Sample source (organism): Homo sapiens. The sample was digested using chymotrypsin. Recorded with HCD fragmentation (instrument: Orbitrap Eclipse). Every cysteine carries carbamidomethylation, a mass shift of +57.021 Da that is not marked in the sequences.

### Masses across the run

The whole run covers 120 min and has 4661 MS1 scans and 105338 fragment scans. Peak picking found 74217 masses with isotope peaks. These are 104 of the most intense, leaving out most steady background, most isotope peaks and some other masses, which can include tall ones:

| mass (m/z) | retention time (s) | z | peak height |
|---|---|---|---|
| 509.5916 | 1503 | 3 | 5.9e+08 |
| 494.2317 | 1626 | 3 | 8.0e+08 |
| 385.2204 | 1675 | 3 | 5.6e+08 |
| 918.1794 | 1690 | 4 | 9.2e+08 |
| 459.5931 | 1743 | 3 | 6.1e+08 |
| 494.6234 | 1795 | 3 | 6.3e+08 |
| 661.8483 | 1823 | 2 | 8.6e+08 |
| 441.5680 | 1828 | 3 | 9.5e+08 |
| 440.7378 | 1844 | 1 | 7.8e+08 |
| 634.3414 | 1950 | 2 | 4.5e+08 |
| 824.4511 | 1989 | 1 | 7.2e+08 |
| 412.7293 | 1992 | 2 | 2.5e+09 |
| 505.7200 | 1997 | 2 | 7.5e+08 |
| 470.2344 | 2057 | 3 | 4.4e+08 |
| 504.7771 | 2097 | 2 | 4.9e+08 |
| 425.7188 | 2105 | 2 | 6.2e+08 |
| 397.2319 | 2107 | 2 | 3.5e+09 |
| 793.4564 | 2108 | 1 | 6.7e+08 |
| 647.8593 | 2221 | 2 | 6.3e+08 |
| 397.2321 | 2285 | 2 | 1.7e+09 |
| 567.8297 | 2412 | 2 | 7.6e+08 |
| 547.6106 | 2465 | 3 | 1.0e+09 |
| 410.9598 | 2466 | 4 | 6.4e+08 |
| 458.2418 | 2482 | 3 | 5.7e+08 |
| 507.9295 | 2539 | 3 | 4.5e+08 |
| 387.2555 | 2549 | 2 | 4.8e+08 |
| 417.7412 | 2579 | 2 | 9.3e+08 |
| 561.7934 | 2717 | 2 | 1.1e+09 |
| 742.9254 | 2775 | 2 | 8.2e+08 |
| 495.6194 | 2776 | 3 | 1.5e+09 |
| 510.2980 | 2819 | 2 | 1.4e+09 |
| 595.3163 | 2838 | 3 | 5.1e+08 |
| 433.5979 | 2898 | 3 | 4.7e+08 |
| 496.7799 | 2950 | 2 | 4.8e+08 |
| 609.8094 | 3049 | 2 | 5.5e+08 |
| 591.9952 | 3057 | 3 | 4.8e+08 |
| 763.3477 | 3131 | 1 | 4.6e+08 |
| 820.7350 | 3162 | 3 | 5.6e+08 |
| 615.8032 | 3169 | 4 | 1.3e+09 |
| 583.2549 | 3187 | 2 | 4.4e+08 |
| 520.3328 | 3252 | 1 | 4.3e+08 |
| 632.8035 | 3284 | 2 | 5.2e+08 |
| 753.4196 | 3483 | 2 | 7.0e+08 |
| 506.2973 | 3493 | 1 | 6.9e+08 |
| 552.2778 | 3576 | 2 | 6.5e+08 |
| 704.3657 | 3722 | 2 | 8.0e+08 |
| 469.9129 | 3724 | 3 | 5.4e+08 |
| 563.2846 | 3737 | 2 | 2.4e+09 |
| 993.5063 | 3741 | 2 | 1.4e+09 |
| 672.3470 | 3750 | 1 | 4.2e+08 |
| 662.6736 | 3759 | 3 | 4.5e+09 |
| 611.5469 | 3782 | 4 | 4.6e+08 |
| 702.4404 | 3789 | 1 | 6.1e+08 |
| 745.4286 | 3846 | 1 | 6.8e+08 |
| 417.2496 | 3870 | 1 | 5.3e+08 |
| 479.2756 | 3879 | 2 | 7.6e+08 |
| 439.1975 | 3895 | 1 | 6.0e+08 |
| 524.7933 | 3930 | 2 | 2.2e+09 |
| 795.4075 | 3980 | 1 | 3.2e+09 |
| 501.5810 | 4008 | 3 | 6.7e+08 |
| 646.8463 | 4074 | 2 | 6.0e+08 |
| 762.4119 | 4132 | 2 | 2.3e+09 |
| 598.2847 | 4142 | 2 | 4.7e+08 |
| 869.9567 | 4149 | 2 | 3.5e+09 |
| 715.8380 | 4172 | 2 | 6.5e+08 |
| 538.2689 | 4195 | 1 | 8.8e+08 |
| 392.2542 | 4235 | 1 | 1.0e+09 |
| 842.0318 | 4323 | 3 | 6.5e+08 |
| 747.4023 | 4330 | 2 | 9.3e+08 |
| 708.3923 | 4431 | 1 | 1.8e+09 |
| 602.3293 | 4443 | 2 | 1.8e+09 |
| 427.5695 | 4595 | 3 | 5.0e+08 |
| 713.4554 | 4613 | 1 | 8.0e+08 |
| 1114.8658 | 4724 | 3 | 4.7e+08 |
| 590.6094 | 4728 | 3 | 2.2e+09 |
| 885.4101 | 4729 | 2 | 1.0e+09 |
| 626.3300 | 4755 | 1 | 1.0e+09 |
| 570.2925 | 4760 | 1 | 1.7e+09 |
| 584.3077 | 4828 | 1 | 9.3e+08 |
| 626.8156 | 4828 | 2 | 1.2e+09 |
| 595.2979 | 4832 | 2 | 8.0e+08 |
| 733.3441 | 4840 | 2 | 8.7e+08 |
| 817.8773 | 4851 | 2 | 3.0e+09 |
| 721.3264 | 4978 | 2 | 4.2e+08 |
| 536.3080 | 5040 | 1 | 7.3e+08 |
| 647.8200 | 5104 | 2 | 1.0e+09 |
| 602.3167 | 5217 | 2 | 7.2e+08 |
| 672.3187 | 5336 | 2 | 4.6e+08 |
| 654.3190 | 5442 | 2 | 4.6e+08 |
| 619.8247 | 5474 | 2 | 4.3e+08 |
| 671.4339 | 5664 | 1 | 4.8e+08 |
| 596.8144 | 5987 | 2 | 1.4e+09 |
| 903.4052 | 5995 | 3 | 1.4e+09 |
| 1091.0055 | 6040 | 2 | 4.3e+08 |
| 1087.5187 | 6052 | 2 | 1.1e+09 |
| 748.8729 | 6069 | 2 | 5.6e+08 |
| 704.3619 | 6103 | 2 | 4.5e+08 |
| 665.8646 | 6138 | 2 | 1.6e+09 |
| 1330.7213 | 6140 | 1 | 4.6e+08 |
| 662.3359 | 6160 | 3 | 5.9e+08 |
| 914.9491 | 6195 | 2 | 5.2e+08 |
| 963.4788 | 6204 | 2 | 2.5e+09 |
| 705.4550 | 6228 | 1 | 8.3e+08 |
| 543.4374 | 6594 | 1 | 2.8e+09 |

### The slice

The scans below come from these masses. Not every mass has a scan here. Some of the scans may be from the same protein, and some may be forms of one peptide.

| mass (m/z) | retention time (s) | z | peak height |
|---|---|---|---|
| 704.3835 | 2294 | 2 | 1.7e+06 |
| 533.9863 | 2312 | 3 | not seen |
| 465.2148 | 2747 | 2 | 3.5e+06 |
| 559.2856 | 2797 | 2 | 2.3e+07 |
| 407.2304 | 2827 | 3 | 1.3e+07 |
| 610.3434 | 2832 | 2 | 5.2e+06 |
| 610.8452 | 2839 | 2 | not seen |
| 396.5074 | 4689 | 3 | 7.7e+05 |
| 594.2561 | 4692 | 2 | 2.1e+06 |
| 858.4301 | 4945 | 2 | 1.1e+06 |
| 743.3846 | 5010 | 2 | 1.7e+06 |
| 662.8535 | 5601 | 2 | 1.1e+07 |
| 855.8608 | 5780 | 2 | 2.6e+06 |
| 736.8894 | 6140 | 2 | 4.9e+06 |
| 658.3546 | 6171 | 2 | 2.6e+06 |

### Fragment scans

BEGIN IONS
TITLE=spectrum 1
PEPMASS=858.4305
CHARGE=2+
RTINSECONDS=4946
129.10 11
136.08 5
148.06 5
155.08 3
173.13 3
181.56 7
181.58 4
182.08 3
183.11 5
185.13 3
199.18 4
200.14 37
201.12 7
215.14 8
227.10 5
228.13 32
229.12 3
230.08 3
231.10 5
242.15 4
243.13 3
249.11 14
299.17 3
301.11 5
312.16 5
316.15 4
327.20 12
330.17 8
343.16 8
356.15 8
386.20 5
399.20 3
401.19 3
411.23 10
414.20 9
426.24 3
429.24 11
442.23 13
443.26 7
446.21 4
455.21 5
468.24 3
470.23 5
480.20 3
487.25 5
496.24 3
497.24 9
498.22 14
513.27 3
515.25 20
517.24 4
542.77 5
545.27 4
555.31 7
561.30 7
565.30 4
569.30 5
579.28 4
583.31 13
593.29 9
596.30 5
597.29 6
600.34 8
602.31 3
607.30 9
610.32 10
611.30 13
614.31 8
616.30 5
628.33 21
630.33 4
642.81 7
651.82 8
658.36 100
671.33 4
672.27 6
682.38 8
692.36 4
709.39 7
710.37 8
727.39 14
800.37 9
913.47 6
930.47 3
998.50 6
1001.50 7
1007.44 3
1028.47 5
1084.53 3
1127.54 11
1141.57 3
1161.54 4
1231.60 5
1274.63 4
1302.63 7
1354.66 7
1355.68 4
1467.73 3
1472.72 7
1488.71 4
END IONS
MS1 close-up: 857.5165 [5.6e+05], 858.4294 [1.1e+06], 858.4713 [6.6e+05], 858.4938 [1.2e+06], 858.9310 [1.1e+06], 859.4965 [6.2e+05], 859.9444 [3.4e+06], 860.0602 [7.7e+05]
Putative peptide: NIVDIKPANMEELTE
Confidence: 99%
Protein: Serine/threonine-protein phosphatase 2A 55 kDa regulatory subunit B alpha isoform (PPP2R2A, P63151) (or a close relative)
Fragment annotation: 148.06: y1; 200.14: a2; 228.13: b2; 231.10: y2-18; 249.11: y2; 327.20: b3; 442.23: b4; 555.31: b5; 1161.54: y10; 1274.63: y11; 1354.66: b12; 1467.73: b13; 1488.71: y13

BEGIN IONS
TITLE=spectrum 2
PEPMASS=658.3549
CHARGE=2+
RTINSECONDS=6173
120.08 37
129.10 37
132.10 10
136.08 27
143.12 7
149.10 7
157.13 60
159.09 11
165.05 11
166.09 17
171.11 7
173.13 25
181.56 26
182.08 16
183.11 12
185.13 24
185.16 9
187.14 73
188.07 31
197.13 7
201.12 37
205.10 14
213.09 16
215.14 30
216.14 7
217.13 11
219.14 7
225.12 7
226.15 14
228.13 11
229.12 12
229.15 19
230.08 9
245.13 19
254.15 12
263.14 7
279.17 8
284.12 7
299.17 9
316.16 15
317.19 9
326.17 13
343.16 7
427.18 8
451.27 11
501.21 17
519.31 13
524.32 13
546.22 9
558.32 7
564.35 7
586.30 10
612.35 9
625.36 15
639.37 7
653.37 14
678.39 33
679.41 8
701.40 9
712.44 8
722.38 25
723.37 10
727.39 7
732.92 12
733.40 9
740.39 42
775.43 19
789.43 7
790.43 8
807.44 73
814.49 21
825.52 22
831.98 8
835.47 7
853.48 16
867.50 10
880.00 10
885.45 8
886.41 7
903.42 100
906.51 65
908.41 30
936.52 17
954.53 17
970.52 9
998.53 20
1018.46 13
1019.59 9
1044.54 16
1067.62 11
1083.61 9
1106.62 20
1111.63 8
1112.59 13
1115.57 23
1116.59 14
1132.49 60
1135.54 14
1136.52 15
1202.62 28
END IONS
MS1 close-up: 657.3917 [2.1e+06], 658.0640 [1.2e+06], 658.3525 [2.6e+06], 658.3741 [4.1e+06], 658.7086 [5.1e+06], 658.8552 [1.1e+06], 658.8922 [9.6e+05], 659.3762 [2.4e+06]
Putative peptide: LSADDLRINLW
Confidence: 90%
Protein: Serine/threonine-protein phosphatase 2A 55 kDa regulatory subunit B alpha isoform (PPP2R2A, P63151) (or a close relative)
Fragment annotation: 159.09: imm(W); 173.13: a2; 183.11: b2-18; 201.12: b2; 205.10: y1; 254.15: b3-18; 701.40: y5; 814.49: y6; 998.53: b9; 1044.54: y8; 1083.61: a10; 1111.63: b10; 1115.57: y9; 1202.62: y10

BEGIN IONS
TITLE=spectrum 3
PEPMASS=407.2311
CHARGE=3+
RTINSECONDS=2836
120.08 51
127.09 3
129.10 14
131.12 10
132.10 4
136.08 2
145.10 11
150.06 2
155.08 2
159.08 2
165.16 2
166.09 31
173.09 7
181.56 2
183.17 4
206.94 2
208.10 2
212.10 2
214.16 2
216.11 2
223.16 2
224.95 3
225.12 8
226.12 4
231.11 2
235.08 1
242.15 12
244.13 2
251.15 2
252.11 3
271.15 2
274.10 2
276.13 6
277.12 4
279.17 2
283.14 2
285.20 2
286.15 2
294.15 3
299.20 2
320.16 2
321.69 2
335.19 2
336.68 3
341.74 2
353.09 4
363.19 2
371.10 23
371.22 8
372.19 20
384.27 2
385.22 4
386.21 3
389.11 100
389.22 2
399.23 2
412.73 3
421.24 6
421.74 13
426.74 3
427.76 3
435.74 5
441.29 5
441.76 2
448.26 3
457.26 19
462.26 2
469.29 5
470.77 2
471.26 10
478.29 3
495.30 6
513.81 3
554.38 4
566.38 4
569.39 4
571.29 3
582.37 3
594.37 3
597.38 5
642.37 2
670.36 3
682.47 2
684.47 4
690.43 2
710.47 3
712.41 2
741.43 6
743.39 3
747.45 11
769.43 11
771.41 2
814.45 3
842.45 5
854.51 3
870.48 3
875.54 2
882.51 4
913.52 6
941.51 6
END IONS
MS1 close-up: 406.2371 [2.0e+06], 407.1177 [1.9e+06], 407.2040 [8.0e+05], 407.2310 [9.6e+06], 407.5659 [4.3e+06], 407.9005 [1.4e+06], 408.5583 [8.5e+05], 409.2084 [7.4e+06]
Putative peptide: ATGDKGGRVVIF
Confidence: 99%
Protein: Serine/threonine-protein phosphatase 2A 55 kDa regulatory subunit B alpha isoform (PPP2R2A, P63151) (or a close relative)
Fragment annotation: 120.08: imm(F); 145.10: a2; 155.08: b2-18; 166.09: y1; 173.09: b2; 212.10: b3-18; 271.15: int. GGR; 274.10: int. TGD; 279.17: y2; 294.15: b7^2; 363.19: b8-18^2; 372.19: b8^2; 412.73: b9-18^2; 462.26: b10-18^2; 471.26: b10^2; 690.43: y6; 743.39: b8; 747.45: y7; 842.45: b9; 875.54: y8; 913.52: a10; 941.51: b10

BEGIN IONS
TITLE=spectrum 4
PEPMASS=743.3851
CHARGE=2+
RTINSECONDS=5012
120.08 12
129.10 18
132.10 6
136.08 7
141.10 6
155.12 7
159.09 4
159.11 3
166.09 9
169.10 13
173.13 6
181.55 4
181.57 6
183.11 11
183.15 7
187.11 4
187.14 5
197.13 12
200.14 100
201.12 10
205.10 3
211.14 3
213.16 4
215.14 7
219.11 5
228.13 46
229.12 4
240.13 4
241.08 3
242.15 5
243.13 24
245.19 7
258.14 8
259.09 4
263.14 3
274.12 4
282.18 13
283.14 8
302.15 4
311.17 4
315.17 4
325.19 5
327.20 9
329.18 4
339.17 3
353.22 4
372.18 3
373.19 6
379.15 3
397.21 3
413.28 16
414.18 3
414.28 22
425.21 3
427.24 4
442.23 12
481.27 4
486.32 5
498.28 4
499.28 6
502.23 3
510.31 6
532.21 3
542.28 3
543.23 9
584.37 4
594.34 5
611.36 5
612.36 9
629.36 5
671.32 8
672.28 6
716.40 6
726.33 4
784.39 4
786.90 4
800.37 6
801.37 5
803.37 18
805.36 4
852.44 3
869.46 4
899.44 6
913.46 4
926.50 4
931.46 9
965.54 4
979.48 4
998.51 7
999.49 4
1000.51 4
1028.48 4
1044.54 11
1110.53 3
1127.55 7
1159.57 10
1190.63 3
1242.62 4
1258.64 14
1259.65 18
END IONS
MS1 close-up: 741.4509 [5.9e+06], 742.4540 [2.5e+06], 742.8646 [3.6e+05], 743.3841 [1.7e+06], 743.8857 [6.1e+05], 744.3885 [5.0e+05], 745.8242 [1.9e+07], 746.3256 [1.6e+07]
Against scan 1, this peptide measures about 230.09 Da lighter. Shared peaks include that scan's b2, b3 and b4. Shifted by that mass: that scan's y10 to 931.46 (y8 here), y11 to 1044.54 (y9 here), y13 to 1258.64 (y11 here).
Putative peptide: NIVDIKPANMEEL
Confidence: 99%
Protein: Serine/threonine-protein phosphatase 2A 55 kDa regulatory subunit B alpha isoform (PPP2R2A, P63151) (or a close relative)
Fragment annotation: 132.10: y1; 200.14: a2; 228.13: b2; 243.13: y2-18; 283.14: int. PAN; 327.20: b3; 372.18: y3-18; 414.18: int. PANM; 425.21: b4-17; 442.23: b4; 543.23: int. PANME; 803.37: y7; 913.46: y8-18; 931.46: y8; 965.54: b9; 1044.54: y9; 1159.57: y10; 1258.64: y11; 1259.65: y11 13C

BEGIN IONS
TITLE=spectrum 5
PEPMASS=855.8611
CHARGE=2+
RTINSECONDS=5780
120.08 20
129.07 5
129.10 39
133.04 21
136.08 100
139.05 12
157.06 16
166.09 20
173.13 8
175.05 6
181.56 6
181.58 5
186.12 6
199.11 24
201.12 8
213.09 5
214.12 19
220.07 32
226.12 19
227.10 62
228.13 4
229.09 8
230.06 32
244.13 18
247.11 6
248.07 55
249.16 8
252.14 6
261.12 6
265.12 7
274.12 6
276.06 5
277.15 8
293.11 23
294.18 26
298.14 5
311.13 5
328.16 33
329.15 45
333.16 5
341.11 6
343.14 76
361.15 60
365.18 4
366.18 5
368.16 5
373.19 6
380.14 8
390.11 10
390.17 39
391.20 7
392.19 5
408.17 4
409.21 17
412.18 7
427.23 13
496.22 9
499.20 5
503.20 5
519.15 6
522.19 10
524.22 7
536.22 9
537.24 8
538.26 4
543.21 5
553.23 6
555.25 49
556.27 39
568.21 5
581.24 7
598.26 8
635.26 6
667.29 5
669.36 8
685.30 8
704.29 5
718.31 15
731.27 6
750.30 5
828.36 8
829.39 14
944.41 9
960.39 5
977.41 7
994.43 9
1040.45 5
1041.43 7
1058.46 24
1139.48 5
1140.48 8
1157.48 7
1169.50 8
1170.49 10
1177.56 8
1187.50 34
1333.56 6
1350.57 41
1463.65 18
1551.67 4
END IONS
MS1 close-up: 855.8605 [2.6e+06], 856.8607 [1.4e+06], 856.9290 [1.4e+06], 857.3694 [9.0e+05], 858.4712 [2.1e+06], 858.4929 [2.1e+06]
Putative peptide: CSLYENDCIFDKF
Confidence: 99%
Protein: Serine/threonine-protein phosphatase 2A 55 kDa regulatory subunit B alpha isoform (PPP2R2A, P63151) (or a close relative)
Fragment annotation: 120.08: imm(F); 133.04: a1; 136.08: imm(Y); 166.09: y1; 173.13: int. SL-28; 201.12: int. SL; 220.07: a2; 230.06: b2-18; 244.13: int. DK; 248.07: b2; 265.12: int. YE-28; 274.12: int. CI; 276.06: int. DC; 277.15: y2-17; 293.11: int. YE; 294.18: y2; 333.16: a3; 343.14: b3-18; 361.15: b3; 390.11: int. NDC; 391.20: y3-18; 409.21: y3; 496.22: a4; 519.15: int. ENDC; 522.19: int. YEND; 524.22: b4; 556.27: y4; 669.36: y5; 829.39: y6; 1040.45: y8-18; 1041.43: y8-17; 1058.46: y8; 1169.50: y9-18; 1187.50: y9; 1350.57: y10; 1463.65: y11
Probable second peptide in the scan: VNNVGMSYEYPEYF, 2+, precursor 856.37. Ions: 214.12: b2; 328.16: b3; 329.15: y2; 427.23: b4; 555.25: y4; 718.31: y5; 994.43: b9

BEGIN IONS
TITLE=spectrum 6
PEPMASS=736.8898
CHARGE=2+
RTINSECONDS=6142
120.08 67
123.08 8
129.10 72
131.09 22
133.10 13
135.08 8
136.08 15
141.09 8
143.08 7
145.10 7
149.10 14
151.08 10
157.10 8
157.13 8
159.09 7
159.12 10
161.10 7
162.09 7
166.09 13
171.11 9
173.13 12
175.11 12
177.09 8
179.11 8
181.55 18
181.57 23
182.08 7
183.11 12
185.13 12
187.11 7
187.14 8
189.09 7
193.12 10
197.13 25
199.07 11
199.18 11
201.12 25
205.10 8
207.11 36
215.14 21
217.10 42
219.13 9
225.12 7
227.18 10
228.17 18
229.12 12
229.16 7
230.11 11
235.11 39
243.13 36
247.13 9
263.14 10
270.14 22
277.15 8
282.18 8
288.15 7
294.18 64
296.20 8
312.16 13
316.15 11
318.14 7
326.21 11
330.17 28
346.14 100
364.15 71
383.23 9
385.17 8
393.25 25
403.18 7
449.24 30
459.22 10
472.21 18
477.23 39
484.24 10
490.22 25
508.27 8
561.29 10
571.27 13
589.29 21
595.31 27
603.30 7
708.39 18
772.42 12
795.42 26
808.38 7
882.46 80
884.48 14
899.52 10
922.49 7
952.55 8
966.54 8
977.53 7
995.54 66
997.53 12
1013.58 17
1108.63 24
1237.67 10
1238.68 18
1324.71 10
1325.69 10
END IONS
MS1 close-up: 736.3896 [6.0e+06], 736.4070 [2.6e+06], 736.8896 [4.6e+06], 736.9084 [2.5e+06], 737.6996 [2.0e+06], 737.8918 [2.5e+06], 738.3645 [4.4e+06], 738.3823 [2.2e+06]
Putative peptide: FSEIISSISDVKF with an M+1 precursor
Confidence: 99%
Protein: Serine/threonine-protein phosphatase 2A 55 kDa regulatory subunit B alpha isoform (PPP2R2A, P63151) (or a close relative)
Fragment annotation: 120.08: imm(F); 166.09: y1; 173.13: int. IS-28; 183.11: int. IS-18; 199.18: int. II-28; 201.12: int. IS; 207.11: a2; 215.14: int. EI-28; 217.10: b2-18; 225.12: int. EI-18; 227.18: int. II; 228.17: int. VK; 235.11: b2; 243.13: int. EI; 270.14: int. ISS-18; 277.15: y2-17; 288.15: int. ISS; 294.18: y2; 312.16: int. SEI-18; 316.15: int. ISD; 330.17: int. SEI; 346.14: b3-18; 364.15: b3; 393.25: y3; 403.18: int. SISD; 449.24: a4; 459.22: b4-18; 477.23: b4; 508.27: y4; 595.31: y5; 708.39: y6; 795.42: y7; 882.46: y8; 977.53: y9-18; 995.54: y9; 1108.63: y10; 1237.67: y11; 1238.68: y11 13C; 1324.71: y12

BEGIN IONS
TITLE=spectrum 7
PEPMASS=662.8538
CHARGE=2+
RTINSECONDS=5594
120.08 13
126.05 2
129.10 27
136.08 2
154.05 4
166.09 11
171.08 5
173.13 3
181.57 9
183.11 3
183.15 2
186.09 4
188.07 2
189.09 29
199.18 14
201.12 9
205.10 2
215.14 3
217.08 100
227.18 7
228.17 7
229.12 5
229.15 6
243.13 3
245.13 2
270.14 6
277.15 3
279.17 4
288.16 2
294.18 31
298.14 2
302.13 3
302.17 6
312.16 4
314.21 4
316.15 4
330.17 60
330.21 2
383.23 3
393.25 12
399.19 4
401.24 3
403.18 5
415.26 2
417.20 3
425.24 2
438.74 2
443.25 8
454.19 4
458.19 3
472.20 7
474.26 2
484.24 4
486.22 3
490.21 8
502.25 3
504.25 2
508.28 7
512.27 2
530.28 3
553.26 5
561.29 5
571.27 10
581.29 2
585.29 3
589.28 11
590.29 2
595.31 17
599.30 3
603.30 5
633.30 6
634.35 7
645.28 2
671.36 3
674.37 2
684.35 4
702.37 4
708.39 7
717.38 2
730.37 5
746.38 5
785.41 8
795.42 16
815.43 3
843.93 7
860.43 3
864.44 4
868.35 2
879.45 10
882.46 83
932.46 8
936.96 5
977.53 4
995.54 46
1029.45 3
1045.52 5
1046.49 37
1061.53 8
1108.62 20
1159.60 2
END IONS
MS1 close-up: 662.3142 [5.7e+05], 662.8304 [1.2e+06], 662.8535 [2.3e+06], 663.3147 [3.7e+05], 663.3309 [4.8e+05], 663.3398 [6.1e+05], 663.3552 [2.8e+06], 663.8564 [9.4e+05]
Putative peptide: SEIISSISDVKF
Confidence: 99%
Protein: Serine/threonine-protein phosphatase 2A 55 kDa regulatory subunit B alpha isoform (PPP2R2A, P63151) (or a close relative)
Fragment annotation: 120.08: imm(F); 166.09: y1; 173.13: int. IS-28; 183.11: int. IS-18; 189.09: a2; 199.18: int. II-28; 201.12: int. IS; 215.14: int. EI-28; 217.08: b2; 227.18: int. II; 228.17: int. VK; 243.13: int. EI; 270.14: int. ISS-18; 277.15: y2-17; 288.16: int. ISS; 294.18: y2; 298.14: int. ISD-18; 302.13: int. SDV; 302.17: a3; 312.16: b3-18; 314.21: int. IIS; 316.15: int. ISD; 330.17: b3; 393.25: y3; 401.24: int. IISS; 403.18: int. SISD; 425.24: b4-18; 443.25: b4; 508.28: y4; 512.27: b5-18; 530.28: b5; 595.31: y5; 599.30: b6-18; 708.39: y6; 795.42: y7; 864.44: y8-18; 882.46: y8; 932.46: b9; 977.53: y9-18; 995.54: y9; 1108.62: y10

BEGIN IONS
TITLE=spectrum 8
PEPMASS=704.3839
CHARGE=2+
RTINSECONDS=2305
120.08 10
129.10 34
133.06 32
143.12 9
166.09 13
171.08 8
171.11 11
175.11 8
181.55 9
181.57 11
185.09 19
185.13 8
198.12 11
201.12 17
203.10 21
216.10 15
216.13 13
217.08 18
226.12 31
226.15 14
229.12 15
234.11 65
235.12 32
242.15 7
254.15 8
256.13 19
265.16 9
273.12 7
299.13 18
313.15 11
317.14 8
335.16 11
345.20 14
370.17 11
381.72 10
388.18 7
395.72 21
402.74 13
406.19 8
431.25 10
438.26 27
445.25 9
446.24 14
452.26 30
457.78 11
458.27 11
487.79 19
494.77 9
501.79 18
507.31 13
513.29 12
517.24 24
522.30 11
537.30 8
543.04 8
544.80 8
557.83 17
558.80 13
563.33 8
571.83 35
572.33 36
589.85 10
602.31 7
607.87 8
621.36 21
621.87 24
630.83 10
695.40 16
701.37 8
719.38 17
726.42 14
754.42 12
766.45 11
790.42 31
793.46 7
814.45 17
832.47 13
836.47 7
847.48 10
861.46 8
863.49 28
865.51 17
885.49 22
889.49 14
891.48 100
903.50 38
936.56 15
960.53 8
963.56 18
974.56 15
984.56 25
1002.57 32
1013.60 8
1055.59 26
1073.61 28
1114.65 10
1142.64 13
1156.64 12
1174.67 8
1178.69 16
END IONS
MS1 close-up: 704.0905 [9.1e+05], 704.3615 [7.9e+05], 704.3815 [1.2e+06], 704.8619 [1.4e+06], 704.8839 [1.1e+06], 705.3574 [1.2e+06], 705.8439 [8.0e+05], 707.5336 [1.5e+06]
Putative peptide: HPKENIIAVATTN
Confidence: 99%
Protein: Serine/threonine-protein phosphatase 2A 55 kDa regulatory subunit B alpha isoform (PPP2R2A, P63151)
Fragment annotation: 133.06: y1; 216.10: y2-18; 217.08: y2-17; 234.11: y2; 235.12: b2; 242.15: int. AVA; 317.14: y3-18; 335.16: y3; 345.20: b3-18; 388.18: y4-18; 406.19: y4; 452.26: b8^2; 501.79: b9^2; 537.30: b10^2; 701.37: b6-18; 719.38: b6; 814.45: b7-18; 832.47: b7; 885.49: b8-18; 903.50: b8; 984.56: b9-18; 1002.57: b9; 1055.59: b10-18; 1073.61: b10; 1156.64: b11-18; 1174.67: b11

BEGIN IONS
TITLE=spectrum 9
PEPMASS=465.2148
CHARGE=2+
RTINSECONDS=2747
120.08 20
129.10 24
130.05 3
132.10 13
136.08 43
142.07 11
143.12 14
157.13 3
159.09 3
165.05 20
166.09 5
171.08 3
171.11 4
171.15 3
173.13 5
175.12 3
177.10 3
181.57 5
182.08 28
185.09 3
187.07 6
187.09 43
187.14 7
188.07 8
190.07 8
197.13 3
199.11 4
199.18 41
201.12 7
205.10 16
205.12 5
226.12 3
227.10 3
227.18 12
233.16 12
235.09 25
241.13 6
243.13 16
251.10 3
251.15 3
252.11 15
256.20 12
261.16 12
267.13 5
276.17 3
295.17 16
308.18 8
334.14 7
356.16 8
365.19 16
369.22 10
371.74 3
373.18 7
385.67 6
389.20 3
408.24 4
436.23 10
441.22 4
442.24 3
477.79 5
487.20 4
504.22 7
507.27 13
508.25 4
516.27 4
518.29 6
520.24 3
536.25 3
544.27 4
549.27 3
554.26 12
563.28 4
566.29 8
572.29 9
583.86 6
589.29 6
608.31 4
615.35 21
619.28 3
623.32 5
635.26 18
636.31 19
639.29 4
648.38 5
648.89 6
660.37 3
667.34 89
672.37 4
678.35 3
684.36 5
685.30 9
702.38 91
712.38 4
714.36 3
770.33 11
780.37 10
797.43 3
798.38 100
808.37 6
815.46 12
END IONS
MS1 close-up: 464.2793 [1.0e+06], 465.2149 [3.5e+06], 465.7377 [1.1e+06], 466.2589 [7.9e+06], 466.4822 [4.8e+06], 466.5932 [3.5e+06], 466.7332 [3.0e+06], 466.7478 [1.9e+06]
Putative peptide: MMTRDYL
Confidence: 99%
Protein: Serine/threonine-protein phosphatase 2A 55 kDa regulatory subunit B alpha isoform (PPP2R2A, P63151) (or a close relative)
Fragment annotation: 132.10: y1; 136.08: imm(Y); 235.09: a2; 252.11: b4-17^2; 295.17: y2; 373.18: int. TRD; 389.20: int. MTR; 504.22: int. MTRD; 520.24: b4; 536.25: int. TRDY; 549.27: y4-17; 566.29: y4; 635.26: b5; 667.34: y5; 780.37: y6-18; 798.38: y6
Probable second peptide in the scan: NHLAAELY, 2+, precursor 465.74. Ions: 182.08: y1; 365.19: b3; 436.23: b4; 507.27: b5; 636.31: b6

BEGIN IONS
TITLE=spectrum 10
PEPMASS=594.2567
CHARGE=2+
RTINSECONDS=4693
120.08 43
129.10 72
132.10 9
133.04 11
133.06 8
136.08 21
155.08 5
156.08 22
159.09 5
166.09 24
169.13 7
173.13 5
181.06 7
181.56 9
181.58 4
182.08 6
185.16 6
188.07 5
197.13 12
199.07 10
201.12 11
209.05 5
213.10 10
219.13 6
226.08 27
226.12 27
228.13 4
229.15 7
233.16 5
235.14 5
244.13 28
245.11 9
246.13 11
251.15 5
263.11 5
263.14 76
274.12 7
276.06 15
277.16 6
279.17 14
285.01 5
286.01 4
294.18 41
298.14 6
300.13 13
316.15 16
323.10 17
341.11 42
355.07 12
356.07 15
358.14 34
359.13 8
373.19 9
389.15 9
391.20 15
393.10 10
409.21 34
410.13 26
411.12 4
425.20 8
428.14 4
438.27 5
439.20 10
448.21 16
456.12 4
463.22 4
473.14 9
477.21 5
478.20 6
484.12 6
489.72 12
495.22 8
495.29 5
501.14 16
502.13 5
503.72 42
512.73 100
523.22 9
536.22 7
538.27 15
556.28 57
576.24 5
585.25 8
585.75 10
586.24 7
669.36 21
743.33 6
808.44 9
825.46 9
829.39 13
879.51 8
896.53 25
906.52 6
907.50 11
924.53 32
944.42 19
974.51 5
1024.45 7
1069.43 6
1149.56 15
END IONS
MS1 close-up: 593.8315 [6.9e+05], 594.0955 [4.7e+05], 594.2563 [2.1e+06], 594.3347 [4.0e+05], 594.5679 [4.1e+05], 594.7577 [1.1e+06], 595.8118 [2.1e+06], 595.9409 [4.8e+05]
Compared with scan 5, the neutral mass is about 523.21 Da lighter. Recurring here: scan 5's y1, y2, y3, y4, y5 and y6.
Putative peptide: ENDCIFDKF
Confidence: 99%
Protein: Serine/threonine-protein phosphatase 2A 55 kDa regulatory subunit B alpha isoform (PPP2R2A, P63151) (or a close relative)
Fragment annotation: 120.08: imm(F); 133.04: imm(C(cam)); 166.09: y1; 226.08: b2-18; 277.16: y2-17; 294.18: y2; 341.11: b3-18; 389.15: int. DCI; 391.20: y3-18; 409.21: y3; 501.14: b4-18; 502.13: b4-17; 536.22: int. DCIF; 538.27: y4-18; 556.28: y4; 585.25: prec-18^2; 585.75: prec-18^2 13C; 669.36: y5; 829.39: y6; 944.42: y7

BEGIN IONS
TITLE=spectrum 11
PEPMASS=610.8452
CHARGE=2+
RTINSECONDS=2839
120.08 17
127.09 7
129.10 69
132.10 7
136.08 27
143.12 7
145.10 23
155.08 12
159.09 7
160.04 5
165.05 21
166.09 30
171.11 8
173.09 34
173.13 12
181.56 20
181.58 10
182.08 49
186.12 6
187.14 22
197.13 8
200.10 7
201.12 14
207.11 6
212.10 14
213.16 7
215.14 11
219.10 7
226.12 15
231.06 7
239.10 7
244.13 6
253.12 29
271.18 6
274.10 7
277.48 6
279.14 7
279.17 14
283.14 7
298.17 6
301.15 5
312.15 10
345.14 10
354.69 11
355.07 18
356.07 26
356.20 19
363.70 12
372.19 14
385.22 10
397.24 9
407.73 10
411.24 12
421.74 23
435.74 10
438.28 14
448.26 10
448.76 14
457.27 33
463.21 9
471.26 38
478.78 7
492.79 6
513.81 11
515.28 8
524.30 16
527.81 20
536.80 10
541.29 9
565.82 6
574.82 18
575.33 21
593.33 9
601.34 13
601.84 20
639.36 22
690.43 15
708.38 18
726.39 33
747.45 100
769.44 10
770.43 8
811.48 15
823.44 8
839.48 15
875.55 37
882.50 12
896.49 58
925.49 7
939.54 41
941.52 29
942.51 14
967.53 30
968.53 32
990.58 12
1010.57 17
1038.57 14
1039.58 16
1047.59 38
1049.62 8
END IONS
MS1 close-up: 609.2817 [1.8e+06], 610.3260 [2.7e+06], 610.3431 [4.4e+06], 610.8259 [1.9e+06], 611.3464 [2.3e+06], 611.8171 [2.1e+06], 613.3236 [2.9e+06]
Putative peptide: ATGDKGGRVVIF with an M+1 precursor
Confidence: 99%
Protein: Serine/threonine-protein phosphatase 2A 55 kDa regulatory subunit B alpha isoform (PPP2R2A, P63151) (or a close relative)
Fragment annotation: 120.08: imm(F); 145.10: a2; 155.08: b2-18; 166.09: y1; 173.09: b2; 212.10: b3-18; 274.10: int. TGD; 279.17: y2; 301.15: int. GDK; 345.14: b4; 372.19: b8^2; 438.28: y8^2; 471.26: b10^2; 524.30: y10^2; 527.81: b11^2; 565.82: y11-18^2; 574.82: y11^2; 575.33: y11^2 13C; 601.34: prec-18^2; 601.84: prec-18^2 13C; 690.43: y6; 747.45: y7; 875.55: y8; 941.52: b10; 990.58: y9; 1047.59: y10

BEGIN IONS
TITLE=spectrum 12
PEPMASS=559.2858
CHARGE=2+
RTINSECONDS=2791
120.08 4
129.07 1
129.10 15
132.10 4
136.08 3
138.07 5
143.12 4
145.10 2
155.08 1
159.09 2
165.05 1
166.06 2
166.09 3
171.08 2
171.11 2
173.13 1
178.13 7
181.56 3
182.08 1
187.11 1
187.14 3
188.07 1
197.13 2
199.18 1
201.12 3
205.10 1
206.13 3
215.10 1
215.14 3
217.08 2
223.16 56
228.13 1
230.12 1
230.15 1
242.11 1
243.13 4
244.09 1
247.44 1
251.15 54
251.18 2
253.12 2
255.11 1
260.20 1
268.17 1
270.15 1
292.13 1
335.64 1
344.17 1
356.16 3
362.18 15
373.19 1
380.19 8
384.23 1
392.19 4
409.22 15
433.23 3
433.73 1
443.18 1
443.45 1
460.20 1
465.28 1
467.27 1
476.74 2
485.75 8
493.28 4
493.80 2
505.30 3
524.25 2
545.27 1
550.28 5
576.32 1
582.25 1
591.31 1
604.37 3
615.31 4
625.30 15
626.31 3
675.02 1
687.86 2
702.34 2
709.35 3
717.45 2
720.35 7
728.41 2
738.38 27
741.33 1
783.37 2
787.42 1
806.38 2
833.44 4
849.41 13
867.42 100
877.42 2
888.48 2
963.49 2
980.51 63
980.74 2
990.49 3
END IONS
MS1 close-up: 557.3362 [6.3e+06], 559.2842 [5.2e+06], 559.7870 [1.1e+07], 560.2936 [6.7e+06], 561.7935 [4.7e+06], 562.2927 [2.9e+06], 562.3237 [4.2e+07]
Putative peptide: HLEITDRSF
Confidence: 99%
Protein: Serine/threonine-protein phosphatase 2A 55 kDa regulatory subunit B alpha isoform (PPP2R2A, P63151) (or a close relative)
Fragment annotation: 120.08: imm(F); 166.09: y1; 187.14: int. IT-28; 197.13: int. IT-18; 215.14: int. IT; 217.08: int. TD; 223.16: a2; 243.13: int. LE; 251.15: b2; 253.12: y2; 362.18: b3-18; 380.19: b3; 392.19: y3-17; 409.22: y3; 433.23: b7^2; 465.28: a4; 476.74: b8^2; 493.28: b4; 524.25: y4; 550.28: prec-18^2; 625.30: y5; 709.35: b6; 738.38: y6; 849.41: y7-18; 867.42: y7; 963.49: y8-17; 980.51: y8

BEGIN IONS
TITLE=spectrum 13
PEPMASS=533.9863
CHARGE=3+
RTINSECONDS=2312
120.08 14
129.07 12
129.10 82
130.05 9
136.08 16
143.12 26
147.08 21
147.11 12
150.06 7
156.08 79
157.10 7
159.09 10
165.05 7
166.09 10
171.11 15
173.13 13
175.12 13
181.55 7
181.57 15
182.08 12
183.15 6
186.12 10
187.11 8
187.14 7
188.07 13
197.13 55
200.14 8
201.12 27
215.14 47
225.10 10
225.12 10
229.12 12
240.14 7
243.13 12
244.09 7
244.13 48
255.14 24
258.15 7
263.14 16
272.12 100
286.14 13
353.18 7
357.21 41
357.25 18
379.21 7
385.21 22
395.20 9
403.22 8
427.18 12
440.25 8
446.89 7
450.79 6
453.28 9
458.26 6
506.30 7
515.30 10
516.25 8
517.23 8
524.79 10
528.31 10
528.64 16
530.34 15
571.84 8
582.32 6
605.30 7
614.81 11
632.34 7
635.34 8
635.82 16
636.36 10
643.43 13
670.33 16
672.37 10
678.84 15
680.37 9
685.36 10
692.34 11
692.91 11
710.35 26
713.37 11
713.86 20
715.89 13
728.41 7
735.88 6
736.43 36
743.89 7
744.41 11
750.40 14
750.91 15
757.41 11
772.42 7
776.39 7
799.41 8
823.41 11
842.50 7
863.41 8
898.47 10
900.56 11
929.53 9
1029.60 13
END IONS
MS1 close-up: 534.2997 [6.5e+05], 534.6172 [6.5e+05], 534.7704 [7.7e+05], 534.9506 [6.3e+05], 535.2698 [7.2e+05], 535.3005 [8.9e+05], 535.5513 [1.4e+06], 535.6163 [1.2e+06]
Putative peptide: KSLEIEEKINKIR
Confidence: 90%
Protein: Serine/threonine-protein phosphatase 2A 55 kDa regulatory subunit B alpha isoform (PPP2R2A, P63151) (or a close relative)
Fragment annotation: 175.12: y1; 200.14: y3-17^2; 440.25: b4-18; 450.79: y7^2; 458.26: b4; 506.30: y8-18^2; 515.30: y8^2; 528.31: prec-17^3; 528.64: prec-17^3 13C; 530.34: y4; 571.84: y9^2; 636.36: y10^2; 643.43: y5; 692.91: y11^2; 736.43: y12^2; 900.56: y7; 1029.60: y8

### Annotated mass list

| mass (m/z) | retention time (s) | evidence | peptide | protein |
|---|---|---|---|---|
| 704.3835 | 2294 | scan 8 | HPKENIIAVATTN | PPP2R2A |
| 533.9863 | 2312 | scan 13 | KSLEIEEKINKIR | PPP2R2A (or a close relative) |
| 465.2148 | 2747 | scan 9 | MMTRDYL | PPP2R2A (or a close relative) |
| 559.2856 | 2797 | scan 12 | HLEITDRSF | PPP2R2A (or a close relative) |
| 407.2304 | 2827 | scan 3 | ATGDKGGRVVIF | PPP2R2A (or a close relative) |
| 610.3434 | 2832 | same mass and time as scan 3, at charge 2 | ATGDKGGRVVIF | PPP2R2A (or a close relative) |
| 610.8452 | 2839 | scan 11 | ATGDKGGRVVIF with an M+1 precursor | PPP2R2A (or a close relative) |
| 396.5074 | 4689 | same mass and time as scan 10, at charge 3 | ENDCIFDKF | PPP2R2A (or a close relative) |
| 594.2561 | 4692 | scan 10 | ENDCIFDKF | PPP2R2A (or a close relative) |
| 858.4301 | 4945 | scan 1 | NIVDIKPANMEELTE | PPP2R2A (or a close relative) |
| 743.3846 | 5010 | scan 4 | NIVDIKPANMEEL | PPP2R2A (or a close relative) |
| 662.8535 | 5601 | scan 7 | SEIISSISDVKF | PPP2R2A (or a close relative) |
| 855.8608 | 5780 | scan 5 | CSLYENDCIFDKF | PPP2R2A (or a close relative) |
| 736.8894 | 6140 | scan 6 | FSEIISSISDVKF with an M+1 precursor | PPP2R2A (or a close relative) |
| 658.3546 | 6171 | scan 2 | LSADDLRINLW | PPP2R2A (or a close relative) |

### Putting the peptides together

- Scans 1, 2, 3, 4, 5, 6, 7, 8, 9, 10, 11, 12 and 13: 12 peptides of Serine/threonine-protein phosphatase 2A 55 kDa regulatory subunit B alpha isoform (PPP2R2A, P63151). These scans cover residues 44-55, 88-100, 193-227, 281-293, 300-306, 334-346 and 425-437 of its 447 residues. 11 of the peptides could also come from a close relative.